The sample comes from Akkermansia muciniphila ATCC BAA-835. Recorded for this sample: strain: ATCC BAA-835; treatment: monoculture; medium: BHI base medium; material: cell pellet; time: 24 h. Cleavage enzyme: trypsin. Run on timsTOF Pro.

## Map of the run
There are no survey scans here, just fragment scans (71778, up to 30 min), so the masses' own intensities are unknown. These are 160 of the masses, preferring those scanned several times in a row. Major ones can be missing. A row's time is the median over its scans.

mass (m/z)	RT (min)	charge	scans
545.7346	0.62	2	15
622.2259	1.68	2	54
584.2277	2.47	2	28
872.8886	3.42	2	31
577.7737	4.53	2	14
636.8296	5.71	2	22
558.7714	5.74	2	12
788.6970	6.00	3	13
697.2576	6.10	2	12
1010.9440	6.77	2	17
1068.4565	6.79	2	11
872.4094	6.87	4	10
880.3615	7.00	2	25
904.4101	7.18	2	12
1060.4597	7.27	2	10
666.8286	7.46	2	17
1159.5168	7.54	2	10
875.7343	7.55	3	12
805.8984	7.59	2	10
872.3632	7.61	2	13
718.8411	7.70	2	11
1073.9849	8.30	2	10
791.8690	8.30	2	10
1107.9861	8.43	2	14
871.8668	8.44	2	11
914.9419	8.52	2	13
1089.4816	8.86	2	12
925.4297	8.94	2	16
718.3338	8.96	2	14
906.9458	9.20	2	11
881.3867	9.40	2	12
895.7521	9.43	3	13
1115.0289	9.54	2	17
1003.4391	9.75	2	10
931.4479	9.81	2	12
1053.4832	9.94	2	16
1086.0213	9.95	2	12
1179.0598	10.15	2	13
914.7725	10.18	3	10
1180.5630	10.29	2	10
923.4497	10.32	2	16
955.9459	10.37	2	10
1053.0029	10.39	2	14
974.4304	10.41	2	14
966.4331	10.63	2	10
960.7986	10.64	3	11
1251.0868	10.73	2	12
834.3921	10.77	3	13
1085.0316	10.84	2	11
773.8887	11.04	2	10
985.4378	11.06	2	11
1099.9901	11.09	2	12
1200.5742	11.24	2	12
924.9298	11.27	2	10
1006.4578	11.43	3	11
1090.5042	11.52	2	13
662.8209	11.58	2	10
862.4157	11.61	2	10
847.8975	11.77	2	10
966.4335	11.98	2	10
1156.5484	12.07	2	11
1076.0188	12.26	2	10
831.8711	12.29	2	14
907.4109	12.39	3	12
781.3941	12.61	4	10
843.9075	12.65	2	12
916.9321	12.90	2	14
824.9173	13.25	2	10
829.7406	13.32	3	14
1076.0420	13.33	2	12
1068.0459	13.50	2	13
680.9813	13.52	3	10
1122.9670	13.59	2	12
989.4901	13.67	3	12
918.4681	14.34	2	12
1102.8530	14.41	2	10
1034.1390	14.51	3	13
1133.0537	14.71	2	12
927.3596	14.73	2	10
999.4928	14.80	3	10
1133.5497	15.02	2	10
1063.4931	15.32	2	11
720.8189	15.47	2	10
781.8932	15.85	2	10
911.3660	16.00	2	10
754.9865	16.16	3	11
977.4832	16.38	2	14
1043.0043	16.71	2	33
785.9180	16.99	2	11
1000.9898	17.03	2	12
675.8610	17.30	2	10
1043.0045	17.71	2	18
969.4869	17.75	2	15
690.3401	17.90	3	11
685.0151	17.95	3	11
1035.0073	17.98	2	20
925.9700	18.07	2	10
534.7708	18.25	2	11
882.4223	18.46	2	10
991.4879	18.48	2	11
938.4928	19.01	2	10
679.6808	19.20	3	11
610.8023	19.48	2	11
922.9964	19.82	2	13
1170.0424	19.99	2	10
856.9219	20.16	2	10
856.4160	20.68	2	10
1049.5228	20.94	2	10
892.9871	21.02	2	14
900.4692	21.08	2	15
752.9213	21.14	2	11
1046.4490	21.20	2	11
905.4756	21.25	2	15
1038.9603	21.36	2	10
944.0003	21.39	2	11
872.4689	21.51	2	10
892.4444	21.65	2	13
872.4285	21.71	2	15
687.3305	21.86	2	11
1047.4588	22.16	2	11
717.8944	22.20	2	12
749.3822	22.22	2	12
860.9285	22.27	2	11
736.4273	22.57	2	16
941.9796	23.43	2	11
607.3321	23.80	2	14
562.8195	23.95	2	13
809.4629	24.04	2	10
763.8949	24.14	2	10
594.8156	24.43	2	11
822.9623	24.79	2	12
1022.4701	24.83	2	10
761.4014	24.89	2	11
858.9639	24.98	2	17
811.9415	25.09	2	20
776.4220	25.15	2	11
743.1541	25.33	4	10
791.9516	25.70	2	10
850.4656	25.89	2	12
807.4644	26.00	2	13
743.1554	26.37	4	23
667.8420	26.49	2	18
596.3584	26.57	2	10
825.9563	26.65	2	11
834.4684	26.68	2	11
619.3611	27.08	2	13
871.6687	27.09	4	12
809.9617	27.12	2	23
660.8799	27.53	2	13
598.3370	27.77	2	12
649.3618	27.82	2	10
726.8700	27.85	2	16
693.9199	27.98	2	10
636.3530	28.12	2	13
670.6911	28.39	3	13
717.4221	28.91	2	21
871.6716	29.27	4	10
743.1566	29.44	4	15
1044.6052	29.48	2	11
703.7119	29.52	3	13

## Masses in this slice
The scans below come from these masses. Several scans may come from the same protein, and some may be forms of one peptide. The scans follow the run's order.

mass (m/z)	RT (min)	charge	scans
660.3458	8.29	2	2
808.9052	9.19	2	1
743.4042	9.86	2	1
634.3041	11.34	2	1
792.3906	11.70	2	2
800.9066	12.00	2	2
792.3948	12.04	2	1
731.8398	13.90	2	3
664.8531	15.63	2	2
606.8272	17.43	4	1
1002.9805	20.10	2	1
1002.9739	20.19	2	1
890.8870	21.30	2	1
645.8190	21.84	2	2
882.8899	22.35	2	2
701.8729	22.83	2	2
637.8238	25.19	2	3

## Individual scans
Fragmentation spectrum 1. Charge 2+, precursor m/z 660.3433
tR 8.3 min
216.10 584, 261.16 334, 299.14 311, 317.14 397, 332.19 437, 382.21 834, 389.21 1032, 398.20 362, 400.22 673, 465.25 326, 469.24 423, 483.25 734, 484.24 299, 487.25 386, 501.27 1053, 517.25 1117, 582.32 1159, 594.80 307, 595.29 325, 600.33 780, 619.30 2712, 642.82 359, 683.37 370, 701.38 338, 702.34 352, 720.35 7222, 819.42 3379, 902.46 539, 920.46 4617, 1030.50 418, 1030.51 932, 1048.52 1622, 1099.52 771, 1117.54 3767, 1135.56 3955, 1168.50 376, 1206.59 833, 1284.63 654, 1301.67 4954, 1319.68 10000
Assignment: LASQTVTTEGAGGK
Match probability: 99%
Fragment ions: 216.10 [internal SQ], 261.16 [y3], 299.14 [internal SQT-18], 317.14 [internal SQT], 332.19 [y4], 382.21 [b4-18], 389.21 [y5], 400.22 [b4], 483.25 [b5-18], 484.24 [b5-17], 501.27 [b5], 582.32 [b6-18], 594.80 [y13-18^2], 595.29 [y13-17^2], 600.33 [b6], 619.30 [y7], 683.37 [b7-18], 701.38 [b7], 702.34 [y8-18], 720.35 [y8], 819.42 [y9], 902.46 [y10-18], 920.46 [y10], 1030.51 [y11-18], 1048.52 [y11], 1099.52 [b12-17], 1117.54 [y12-18], 1135.56 [y12], 1206.59 [y13], 1319.68 [prec]

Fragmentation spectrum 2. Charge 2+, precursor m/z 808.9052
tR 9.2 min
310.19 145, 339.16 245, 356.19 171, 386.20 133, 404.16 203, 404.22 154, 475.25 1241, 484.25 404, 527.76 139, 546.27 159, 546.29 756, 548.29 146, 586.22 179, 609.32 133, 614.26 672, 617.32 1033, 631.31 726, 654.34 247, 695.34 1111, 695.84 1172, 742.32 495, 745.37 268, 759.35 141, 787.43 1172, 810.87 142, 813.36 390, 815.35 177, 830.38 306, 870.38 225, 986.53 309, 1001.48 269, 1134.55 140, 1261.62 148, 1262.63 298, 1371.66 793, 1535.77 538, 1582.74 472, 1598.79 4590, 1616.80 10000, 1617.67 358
Assignment: QVQQM[Oxidation]QAGLAAAQEK
Match probability: 99%
Fragment ions: 339.16 [b3-17], 356.19 [b3], 386.20 [y3-18], 404.16 [internal QQM[Oxidation]], 475.25 [y4], 484.25 [b4], 546.29 [y5], 614.26 [b5-17], 617.32 [y6], 631.31 [y12^2], 695.34 [y13^2], 695.84 [y13^2+i], 742.32 [b6-17], 759.35 [b6], 787.43 [y8], 813.36 [b7-17], 830.38 [b7], 870.38 [b8-17], 986.53 [y10], 1261.62 [y12], 1371.66 [y13-18], 1616.80 [prec]

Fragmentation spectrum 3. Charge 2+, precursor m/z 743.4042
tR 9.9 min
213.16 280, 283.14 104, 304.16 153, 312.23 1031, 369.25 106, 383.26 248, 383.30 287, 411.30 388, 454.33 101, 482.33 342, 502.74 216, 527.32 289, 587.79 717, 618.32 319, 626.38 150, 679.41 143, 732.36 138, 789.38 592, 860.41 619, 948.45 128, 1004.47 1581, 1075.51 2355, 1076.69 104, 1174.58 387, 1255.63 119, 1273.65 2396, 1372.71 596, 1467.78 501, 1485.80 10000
Assignment: LVVVAGSAGNGKEER
Match probability: 99%
Fragment ions: 213.16 [b2], 304.16 [y2], 312.23 [b3], 369.25 [internal VVVA], 383.30 [a4], 411.30 [b4], 482.33 [b5], 502.74 [y10^2], 587.79 [y12^2], 618.32 [y5], 626.38 [b7], 679.41 [b8-18], 732.36 [y6], 789.38 [y7], 860.41 [y8], 1004.47 [y10], 1075.51 [y11], 1174.58 [y12], 1255.63 [y13-18], 1273.65 [y13], 1372.71 [y14], 1485.80 [prec]

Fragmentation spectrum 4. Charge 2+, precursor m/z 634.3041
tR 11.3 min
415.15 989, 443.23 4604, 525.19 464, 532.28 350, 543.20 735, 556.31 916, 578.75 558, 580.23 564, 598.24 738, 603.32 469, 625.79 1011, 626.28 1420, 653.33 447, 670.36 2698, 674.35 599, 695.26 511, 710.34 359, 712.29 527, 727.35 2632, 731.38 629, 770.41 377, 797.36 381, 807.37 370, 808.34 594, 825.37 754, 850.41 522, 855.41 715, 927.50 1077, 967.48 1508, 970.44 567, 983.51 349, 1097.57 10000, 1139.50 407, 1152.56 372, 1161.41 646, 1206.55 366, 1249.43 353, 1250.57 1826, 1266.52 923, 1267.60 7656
Assignment: DGQDT[Dehydrated]VNLPGNR
Match probability: 25%
Also possible: DGQD[Dehydrated]TVNLPGNR (15%); other (60%)
These differ only in where the modification sits.
Fragment ions (first sequence): 443.23 [y4], 556.31 [y5], 580.23 [b6-18], 598.24 [b6], 625.79 [prec-17^2], 653.33 [y6-17], 670.36 [y6], 695.26 [b7-17], 712.29 [b7], 807.37 [b8-18], 808.34 [b8-17], 825.37 [b8], 967.48 [y9], 1152.56 [y11]

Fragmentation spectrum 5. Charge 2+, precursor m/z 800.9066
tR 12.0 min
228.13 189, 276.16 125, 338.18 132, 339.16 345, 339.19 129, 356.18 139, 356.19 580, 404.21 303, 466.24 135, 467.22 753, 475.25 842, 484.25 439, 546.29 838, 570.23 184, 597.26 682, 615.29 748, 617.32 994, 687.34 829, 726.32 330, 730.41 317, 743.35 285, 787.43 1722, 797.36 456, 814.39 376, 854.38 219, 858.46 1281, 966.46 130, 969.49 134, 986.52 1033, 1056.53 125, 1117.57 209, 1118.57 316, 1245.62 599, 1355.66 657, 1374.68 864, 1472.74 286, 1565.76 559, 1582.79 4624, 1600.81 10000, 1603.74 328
Compared with scan 2, the neutral mass is about 16.00 Da lighter. Recurring here: scan 2's b3, b4, y4, y5, y6, y8 and y10. Moved by the same mass, divided by the ion's charge: that scan's b6 to 743.35, b7 to 814.39, y12 to 1245.62, y13^2 to 687.34.
Assignment: QVQQMQAGLAAAQEK
Match probability: 99%
Fragment ions: 228.13 [b2], 276.16 [y2], 338.18 [b3-18], 339.16 [b3-17], 356.19 [b3], 404.21 [y3], 466.24 [b4-18], 467.22 [b4-17], 475.25 [y4], 484.25 [b4], 546.29 [y5], 615.29 [b5], 617.32 [y6], 687.34 [y13^2], 726.32 [b6-17], 730.41 [y7], 743.35 [b6], 787.43 [y8], 797.36 [b7-17], 814.39 [b7], 854.38 [b8-17], 858.46 [y9], 969.49 [y10-17], 986.52 [y10], 1117.57 [y11], 1245.62 [y12], 1355.66 [y13-18], 1472.74 [y14], 1600.81 [prec]

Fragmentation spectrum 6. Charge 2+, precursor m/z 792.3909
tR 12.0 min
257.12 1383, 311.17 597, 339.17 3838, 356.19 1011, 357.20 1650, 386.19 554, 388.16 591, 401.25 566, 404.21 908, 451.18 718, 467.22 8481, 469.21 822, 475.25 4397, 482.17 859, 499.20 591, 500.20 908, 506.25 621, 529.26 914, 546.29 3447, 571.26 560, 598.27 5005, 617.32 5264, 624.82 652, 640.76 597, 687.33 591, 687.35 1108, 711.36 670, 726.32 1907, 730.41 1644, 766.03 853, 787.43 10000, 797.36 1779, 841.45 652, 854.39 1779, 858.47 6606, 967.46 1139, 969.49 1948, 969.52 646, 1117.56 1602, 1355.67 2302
Against scan 5, the neutral mass is about 17.03 Da lighter. The peaks in common include that scan's y4, y5, y6, y7, y8, y9, y11 and y13^2. Shifted by that mass: scan 5's b3 to 339.17, b4 to 467.22, b5 to 598.27, b6 to 726.32, b7 to 797.36.
Assignment: [Gln->pyro-Glu]-QVQQMQAGLAAAQEK
Match probability: 99%
Fragment ions: 257.12 [internal QQ], 311.17 [a3], 339.17 [b3], 356.19 [internal VQQ], 357.20 [y7-17^2], 404.21 [y3], 467.22 [b4], 475.25 [y4], 529.26 [y5-17], 546.29 [y5], 598.27 [b5], 617.32 [y6], 687.35 [y13^2], 726.32 [b6], 730.41 [y7], 787.43 [y8], 797.36 [b7], 841.45 [y9-17], 854.39 [b8], 858.47 [y9], 967.46 [b9], 969.49 [y10-17], 1117.56 [y11], 1355.67 [y13-18]

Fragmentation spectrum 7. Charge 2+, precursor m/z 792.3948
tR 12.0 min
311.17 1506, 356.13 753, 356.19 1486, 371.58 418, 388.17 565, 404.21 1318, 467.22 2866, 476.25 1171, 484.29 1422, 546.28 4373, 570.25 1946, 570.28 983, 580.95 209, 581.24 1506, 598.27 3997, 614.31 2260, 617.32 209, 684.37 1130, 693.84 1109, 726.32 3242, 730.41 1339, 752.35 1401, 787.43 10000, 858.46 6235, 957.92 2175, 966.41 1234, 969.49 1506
Same precursor as scan 6 and at about the same time. The peaks in common include that scan's b5, b6, y3, y5, y6, y7, y8 and y9.
Assignment: [Gln->pyro-Glu]-QVQQMQAGLAAAQEK
Match probability: 99%
Fragment ions: 311.17 [a3], 356.19 [internal VQQ], 404.21 [y3], 467.22 [b4], 546.28 [y5], 581.24 [b5-17], 598.27 [b5], 614.31 [y12-18^2], 617.32 [y6], 726.32 [b6], 730.41 [y7], 787.43 [y8], 858.46 [y9], 969.49 [y10-17]

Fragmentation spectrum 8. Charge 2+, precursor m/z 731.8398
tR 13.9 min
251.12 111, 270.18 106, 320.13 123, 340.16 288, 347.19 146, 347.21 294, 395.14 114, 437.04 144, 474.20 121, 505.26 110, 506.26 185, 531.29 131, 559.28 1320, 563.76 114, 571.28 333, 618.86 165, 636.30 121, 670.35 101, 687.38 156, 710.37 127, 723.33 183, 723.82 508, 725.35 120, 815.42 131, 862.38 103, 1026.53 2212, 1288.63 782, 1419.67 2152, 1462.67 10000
Assignment: not identified

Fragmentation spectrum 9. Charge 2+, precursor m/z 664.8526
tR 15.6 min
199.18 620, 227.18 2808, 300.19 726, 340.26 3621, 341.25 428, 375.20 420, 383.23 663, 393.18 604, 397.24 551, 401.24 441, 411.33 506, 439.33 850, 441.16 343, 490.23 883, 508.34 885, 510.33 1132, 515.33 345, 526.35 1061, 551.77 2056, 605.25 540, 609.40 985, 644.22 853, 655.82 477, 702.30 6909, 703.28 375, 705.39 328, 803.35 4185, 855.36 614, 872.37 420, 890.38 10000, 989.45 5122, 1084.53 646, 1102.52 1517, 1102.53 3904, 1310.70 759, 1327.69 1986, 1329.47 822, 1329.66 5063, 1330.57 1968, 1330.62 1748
Assignment: LIIVSTPDDEAR
Match probability: 99%
Fragment ions: 199.18 [a2], 227.18 [b2], 300.19 [internal IVS], 340.26 [b3], 375.20 [y3], 393.18 [y7-18^2], 401.24 [internal IVST], 411.33 [a4], 439.33 [b4], 490.23 [y4], 508.34 [b5-18], 526.35 [b5], 551.77 [y10^2], 605.25 [y5], 609.40 [b6-18], 702.30 [y6], 803.35 [y7], 872.37 [y8-18], 890.38 [y8], 989.45 [y9], 1084.53 [y10-18], 1102.53 [y10]

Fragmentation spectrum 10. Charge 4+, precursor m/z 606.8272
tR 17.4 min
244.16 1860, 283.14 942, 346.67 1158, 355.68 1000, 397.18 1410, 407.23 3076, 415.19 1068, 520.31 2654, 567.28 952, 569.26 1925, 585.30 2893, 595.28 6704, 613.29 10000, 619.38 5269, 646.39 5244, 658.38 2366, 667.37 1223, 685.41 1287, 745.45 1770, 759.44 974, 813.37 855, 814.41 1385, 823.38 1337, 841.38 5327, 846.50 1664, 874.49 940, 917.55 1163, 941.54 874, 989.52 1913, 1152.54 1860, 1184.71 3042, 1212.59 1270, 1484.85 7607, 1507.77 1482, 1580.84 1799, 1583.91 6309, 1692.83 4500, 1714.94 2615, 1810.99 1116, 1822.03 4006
Assignment: EERPTPMVDGKPGLAGGIVIYPK
Match probability: 99%
Fragment ions: 244.16 [y2], 346.67 [b6-18^2], 355.68 [b6^2], 397.18 [b3-18], 407.23 [y3], 415.19 [b3], 520.31 [y4], 585.30 [a5], 595.28 [b5-18], 613.29 [b5], 619.38 [y5], 685.41 [y14^2], 823.38 [b7-18], 841.38 [b7], 846.50 [y8], 917.55 [y9], 1184.71 [y12], 1484.85 [y15], 1507.77 [b14], 1583.91 [y16], 1692.83 [b17], 1714.94 [y17]

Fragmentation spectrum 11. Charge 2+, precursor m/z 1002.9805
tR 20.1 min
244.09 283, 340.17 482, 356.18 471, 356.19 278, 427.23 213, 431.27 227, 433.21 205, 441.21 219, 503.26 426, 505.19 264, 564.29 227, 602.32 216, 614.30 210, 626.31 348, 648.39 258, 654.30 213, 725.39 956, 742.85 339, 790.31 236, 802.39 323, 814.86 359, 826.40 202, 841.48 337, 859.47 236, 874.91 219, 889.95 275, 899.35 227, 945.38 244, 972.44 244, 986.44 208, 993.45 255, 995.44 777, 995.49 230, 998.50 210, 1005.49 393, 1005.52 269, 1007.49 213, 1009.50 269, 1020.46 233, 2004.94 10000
Assignment: GQGLQAAVEMVDGM[Oxidation]VQEAR
Match probability: 80%
Also possible: GQGLQAAVEM[Oxidation]VDGMVQEAR (10%)
These differ only in where the modification sits.
Fragment ions (first sequence): 356.19 [b4], 503.26 [y4], 602.32 [y5], 626.31 [b7], 725.39 [b8], 1020.46 [y9]

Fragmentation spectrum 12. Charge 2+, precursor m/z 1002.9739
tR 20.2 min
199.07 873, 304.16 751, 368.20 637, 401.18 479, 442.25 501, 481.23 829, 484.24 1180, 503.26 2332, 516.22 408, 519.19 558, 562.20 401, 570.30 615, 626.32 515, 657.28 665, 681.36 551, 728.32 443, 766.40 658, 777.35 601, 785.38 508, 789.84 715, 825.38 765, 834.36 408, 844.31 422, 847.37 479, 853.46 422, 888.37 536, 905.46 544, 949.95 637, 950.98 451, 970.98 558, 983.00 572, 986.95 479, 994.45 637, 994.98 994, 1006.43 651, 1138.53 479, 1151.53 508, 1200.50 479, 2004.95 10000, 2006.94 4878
Assignment: GQGLQAAVEM[Oxidation]VDGMVQEAR
Match probability: 65%
Also possible: GQGLQAAVEMVDGM[Oxidation]VQEAR (25%)
These differ only in where the modification sits.
Fragment ions (first sequence): 484.24 [b5], 503.26 [y4], 626.32 [b7], 825.38 [y15^2], 888.37 [y8-17], 970.98 [prec-64^2], 994.45 [prec-17^2], 1151.53 [y10], 2004.95 [prec]

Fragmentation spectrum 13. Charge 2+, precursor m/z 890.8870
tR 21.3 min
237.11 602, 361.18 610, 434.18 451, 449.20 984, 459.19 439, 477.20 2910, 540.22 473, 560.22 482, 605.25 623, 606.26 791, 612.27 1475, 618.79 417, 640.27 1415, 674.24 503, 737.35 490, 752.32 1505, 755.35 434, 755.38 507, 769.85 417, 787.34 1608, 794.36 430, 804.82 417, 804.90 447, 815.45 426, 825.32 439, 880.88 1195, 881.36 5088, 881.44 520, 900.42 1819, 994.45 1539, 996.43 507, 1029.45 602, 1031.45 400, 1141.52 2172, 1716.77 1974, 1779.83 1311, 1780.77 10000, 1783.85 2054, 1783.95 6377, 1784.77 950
Assignment: M[Oxidation]TDIYFIEFDEEGR
Match probability: 99%
Fragment ions: 361.18 [y3], 449.20 [a4], 459.19 [b4-18], 477.20 [b4], 605.25 [y5], 612.27 [a5], 640.27 [b5], 752.32 [y6], 787.34 [b6], 881.36 [y7], 900.42 [b7], 994.45 [y8], 1141.52 [y9], 1780.77 [prec]

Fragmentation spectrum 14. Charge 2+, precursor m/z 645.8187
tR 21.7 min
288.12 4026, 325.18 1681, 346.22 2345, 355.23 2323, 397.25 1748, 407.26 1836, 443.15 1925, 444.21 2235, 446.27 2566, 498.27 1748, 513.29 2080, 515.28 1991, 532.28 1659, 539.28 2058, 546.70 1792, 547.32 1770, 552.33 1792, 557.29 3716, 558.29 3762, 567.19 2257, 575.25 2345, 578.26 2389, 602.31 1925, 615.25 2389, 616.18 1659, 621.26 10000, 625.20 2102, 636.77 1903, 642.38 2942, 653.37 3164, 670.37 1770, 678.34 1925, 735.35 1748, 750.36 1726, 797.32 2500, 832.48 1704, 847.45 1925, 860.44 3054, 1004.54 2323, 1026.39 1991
Assignment: LTGGLDLPPGM[Oxidation]GF
Match probability: 60%
Also possible: other (40%)
Fragment ions: 539.28 [b6-18], 557.29 [b6], 621.26 [y6], 670.37 [b7], 1004.54 [b11-64]

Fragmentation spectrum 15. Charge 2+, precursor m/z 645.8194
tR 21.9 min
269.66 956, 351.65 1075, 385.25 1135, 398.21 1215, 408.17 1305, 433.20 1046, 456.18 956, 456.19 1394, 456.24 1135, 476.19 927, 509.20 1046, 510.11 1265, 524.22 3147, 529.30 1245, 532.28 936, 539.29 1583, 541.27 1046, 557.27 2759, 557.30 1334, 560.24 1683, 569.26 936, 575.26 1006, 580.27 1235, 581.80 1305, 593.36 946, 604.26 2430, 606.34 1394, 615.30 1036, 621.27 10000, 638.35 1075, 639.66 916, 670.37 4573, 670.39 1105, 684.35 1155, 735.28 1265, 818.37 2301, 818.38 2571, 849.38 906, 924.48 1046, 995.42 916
Assignment: LTGGLDLPPGM[Oxidation]GF
Match probability: 90%
Fragment ions: 456.19 [internal PPGM[Oxidation]G], 524.22 [y5], 539.29 [b6-18], 557.27 [y6-64], 557.30 [b6], 621.27 [y6], 670.37 [b7], 849.38 [y8]

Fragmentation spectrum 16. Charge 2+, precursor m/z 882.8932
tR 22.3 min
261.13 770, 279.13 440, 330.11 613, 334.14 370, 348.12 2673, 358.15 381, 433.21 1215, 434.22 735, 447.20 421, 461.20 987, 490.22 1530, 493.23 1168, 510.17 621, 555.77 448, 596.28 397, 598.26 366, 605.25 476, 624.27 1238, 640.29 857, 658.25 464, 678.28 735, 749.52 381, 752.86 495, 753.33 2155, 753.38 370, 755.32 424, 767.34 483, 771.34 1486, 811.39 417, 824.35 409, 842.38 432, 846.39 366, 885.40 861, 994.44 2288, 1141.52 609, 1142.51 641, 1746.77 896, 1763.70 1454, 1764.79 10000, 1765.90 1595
Relative to scan 13, the neutral mass is about 15.99 Da lighter. The peaks in common include scan 13's y5, y8 and y9. Shifted by that mass: scan 13's b4 to 461.20, b5 to 624.27, b6 to 771.34.
Assignment: MTDIYFIEFDEEGR
Match probability: 90%
Fragment ions: 330.11 [b3-18], 348.12 [b3], 433.21 [a4], 461.20 [b4], 490.22 [y4], 493.23 [internal TDIY], 605.25 [y5], 624.27 [b5], 753.33 [b6-18], 771.34 [b6], 994.44 [y8], 1141.52 [y9], 1142.51 [b9-18]

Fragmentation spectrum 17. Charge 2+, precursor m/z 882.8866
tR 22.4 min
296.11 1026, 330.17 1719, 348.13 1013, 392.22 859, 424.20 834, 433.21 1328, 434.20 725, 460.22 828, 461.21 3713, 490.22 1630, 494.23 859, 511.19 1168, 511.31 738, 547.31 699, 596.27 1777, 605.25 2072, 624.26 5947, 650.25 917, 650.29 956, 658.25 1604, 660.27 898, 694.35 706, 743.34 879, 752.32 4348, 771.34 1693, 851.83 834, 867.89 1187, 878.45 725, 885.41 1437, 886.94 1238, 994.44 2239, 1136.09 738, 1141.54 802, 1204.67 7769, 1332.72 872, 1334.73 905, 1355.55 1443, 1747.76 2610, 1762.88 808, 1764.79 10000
Same precursor as scan 16 and at about the same time. Recurring here: that scan's b3, b4, b5, b6, y4, y5, y8 and y9.
Assignment: MTDIYFIEFDEEGR
Match probability: 99%
Fragment ions: 330.17 [internal TDI], 348.13 [b3], 433.21 [a4], 461.21 [b4], 490.22 [y4], 596.27 [a5], 605.25 [y5], 624.26 [b5], 743.34 [a6], 752.32 [y6], 771.34 [b6], 994.44 [y8], 1141.54 [y9], 1764.79 [prec]

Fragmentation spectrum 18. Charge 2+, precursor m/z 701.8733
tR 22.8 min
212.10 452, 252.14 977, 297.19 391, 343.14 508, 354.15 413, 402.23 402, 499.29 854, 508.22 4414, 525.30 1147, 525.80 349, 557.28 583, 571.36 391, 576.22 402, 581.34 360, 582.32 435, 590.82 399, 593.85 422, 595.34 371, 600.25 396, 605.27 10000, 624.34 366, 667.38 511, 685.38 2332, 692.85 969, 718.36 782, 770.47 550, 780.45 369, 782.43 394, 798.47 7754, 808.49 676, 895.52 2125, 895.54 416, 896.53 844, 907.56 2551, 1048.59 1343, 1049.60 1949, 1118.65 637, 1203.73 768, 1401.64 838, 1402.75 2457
Assignment: KLTGGLDLPPGMGF
Match probability: 90%
Fragment ions: 343.14 [internal PGMG], 354.15 [y3], 508.22 [y5], 525.30 [b11^2], 590.82 [b12^2], 605.27 [y6], 667.38 [b7-18], 685.38 [b7], 692.85 [prec-18^2], 718.36 [y7], 770.47 [a8], 780.45 [b8-18], 798.47 [b8], 895.52 [b9], 1049.60 [b11]

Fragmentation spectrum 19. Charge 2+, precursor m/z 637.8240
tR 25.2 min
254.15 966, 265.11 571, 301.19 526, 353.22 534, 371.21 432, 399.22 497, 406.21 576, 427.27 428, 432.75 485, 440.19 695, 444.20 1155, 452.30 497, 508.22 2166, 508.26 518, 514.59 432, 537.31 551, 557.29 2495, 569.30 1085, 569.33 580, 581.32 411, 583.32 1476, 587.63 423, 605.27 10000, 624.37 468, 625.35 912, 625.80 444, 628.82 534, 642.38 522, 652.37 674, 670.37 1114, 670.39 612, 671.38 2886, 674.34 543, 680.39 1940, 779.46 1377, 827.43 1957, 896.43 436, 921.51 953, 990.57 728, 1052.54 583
Relative to scan 15, this peptide measures about 15.99 Da lighter. Recurring here: scan 15's b6 and b7. Moved by the same mass: scan 15's y5 to 508.22, y6 to 605.27.
Assignment: LTGGLDLPPGMGF
Match probability: 90%
Fragment ions: 254.15 [b3-18], 399.22 [internal GLDL], 440.19 [internal PPGMG], 508.22 [y5], 557.29 [b6], 605.27 [y6], 628.82 [prec-18^2], 642.38 [a7], 670.37 [b7], 921.51 [b10], 1052.54 [b11]

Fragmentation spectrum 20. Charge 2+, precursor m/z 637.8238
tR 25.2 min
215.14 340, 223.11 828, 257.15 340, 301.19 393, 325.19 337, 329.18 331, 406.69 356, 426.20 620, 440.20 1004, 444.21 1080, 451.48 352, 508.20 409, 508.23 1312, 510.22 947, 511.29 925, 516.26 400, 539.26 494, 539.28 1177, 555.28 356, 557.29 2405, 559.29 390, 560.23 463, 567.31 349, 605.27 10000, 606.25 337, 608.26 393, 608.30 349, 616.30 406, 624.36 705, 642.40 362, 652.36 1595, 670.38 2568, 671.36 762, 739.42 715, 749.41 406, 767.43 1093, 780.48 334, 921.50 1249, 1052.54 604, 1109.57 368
The same precursor as scan 19 and at about the same time. Recurring here: scan 19's b6, b7, b10, b11, y5 and y6.
Assignment: LTGGLDLPPGMGF
Match probability: 98%
Fragment ions: 215.14 [b2], 223.11 [y2], 329.18 [b4], 440.20 [internal PPGMG], 508.23 [y5], 539.28 [b6-18], 557.29 [b6], 605.27 [y6], 652.36 [b7-18], 670.38 [b7], 749.41 [b8-18], 767.43 [b8], 921.50 [b10], 1052.54 [b11], 1109.57 [b12]

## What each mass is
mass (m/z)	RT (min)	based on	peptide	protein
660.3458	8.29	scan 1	LASQTVTTEGAGGK	Amuc_1227
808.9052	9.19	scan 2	QVQQM[Oxidation]QAGLAAAQEK	Amuc_1227
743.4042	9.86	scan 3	LVVVAGSAGNGKEER	Prepilin-type N-terminal cleavage/methylation domain-containing protein (B2ULF7)
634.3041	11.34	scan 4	DGQDT[Dehydrated]VNLPGNR (only a guess)	Prepilin-type N-terminal cleavage/methylation domain-containing protein (B2ULF7), if the peptide is right
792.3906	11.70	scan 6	[Gln->pyro-Glu]-QVQQMQAGLAAAQEK	Amuc_1227
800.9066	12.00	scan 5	QVQQMQAGLAAAQEK	Amuc_1227
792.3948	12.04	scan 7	[Gln->pyro-Glu]-QVQQMQAGLAAAQEK	Amuc_1227
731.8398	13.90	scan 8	not assigned	-
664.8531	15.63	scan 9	LIIVSTPDDEAR	Prepilin-type N-terminal cleavage/methylation domain-containing protein (B2ULF7)
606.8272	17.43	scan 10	EERPTPMVDGKPGLAGGIVIYPK	Prepilin-type N-terminal cleavage/methylation domain-containing protein (B2ULF7)
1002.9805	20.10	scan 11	GQGLQAAVEMVDGM[Oxidation]VQEAR (site uncertain)	Prepilin-type N-terminal cleavage/methylation domain-containing protein (B2ULF7)
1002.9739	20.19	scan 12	GQGLQAAVEM[Oxidation]VDGMVQEAR (site uncertain)	Prepilin-type N-terminal cleavage/methylation domain-containing protein (B2ULF7)
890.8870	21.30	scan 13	M[Oxidation]TDIYFIEFDEEGR	Prepilin-type N-terminal cleavage/methylation domain-containing protein (B2ULF7)
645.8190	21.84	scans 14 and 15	LTGGLDLPPGM[Oxidation]GF	Amuc_1227
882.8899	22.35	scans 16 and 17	MTDIYFIEFDEEGR	Prepilin-type N-terminal cleavage/methylation domain-containing protein (B2ULF7)
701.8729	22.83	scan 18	KLTGGLDLPPGMGF	Amuc_1227
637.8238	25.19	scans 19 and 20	LTGGLDLPPGMGF	Amuc_1227

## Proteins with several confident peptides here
- Scans 1, 2, 5, 6, 7, 15, 18, 19 and 20: 4 peptides of Nucleoid-associated protein Amuc_1227 (Amuc_1227, B2URG7). These scans cover residues 9-37 and 91-104 of its 104 residues. Scan 14 may belong here too.
- Scans 3, 9, 10, 11, 12, 13, 16 and 17: 5 peptides of Prepilin-type N-terminal cleavage/methylation domain-containing protein (Amuc_1523, B2ULF7). These scans cover residues 63-81, 93-104, 176-189 and 199-233 of its 248 residues. Scan 4 may belong here too.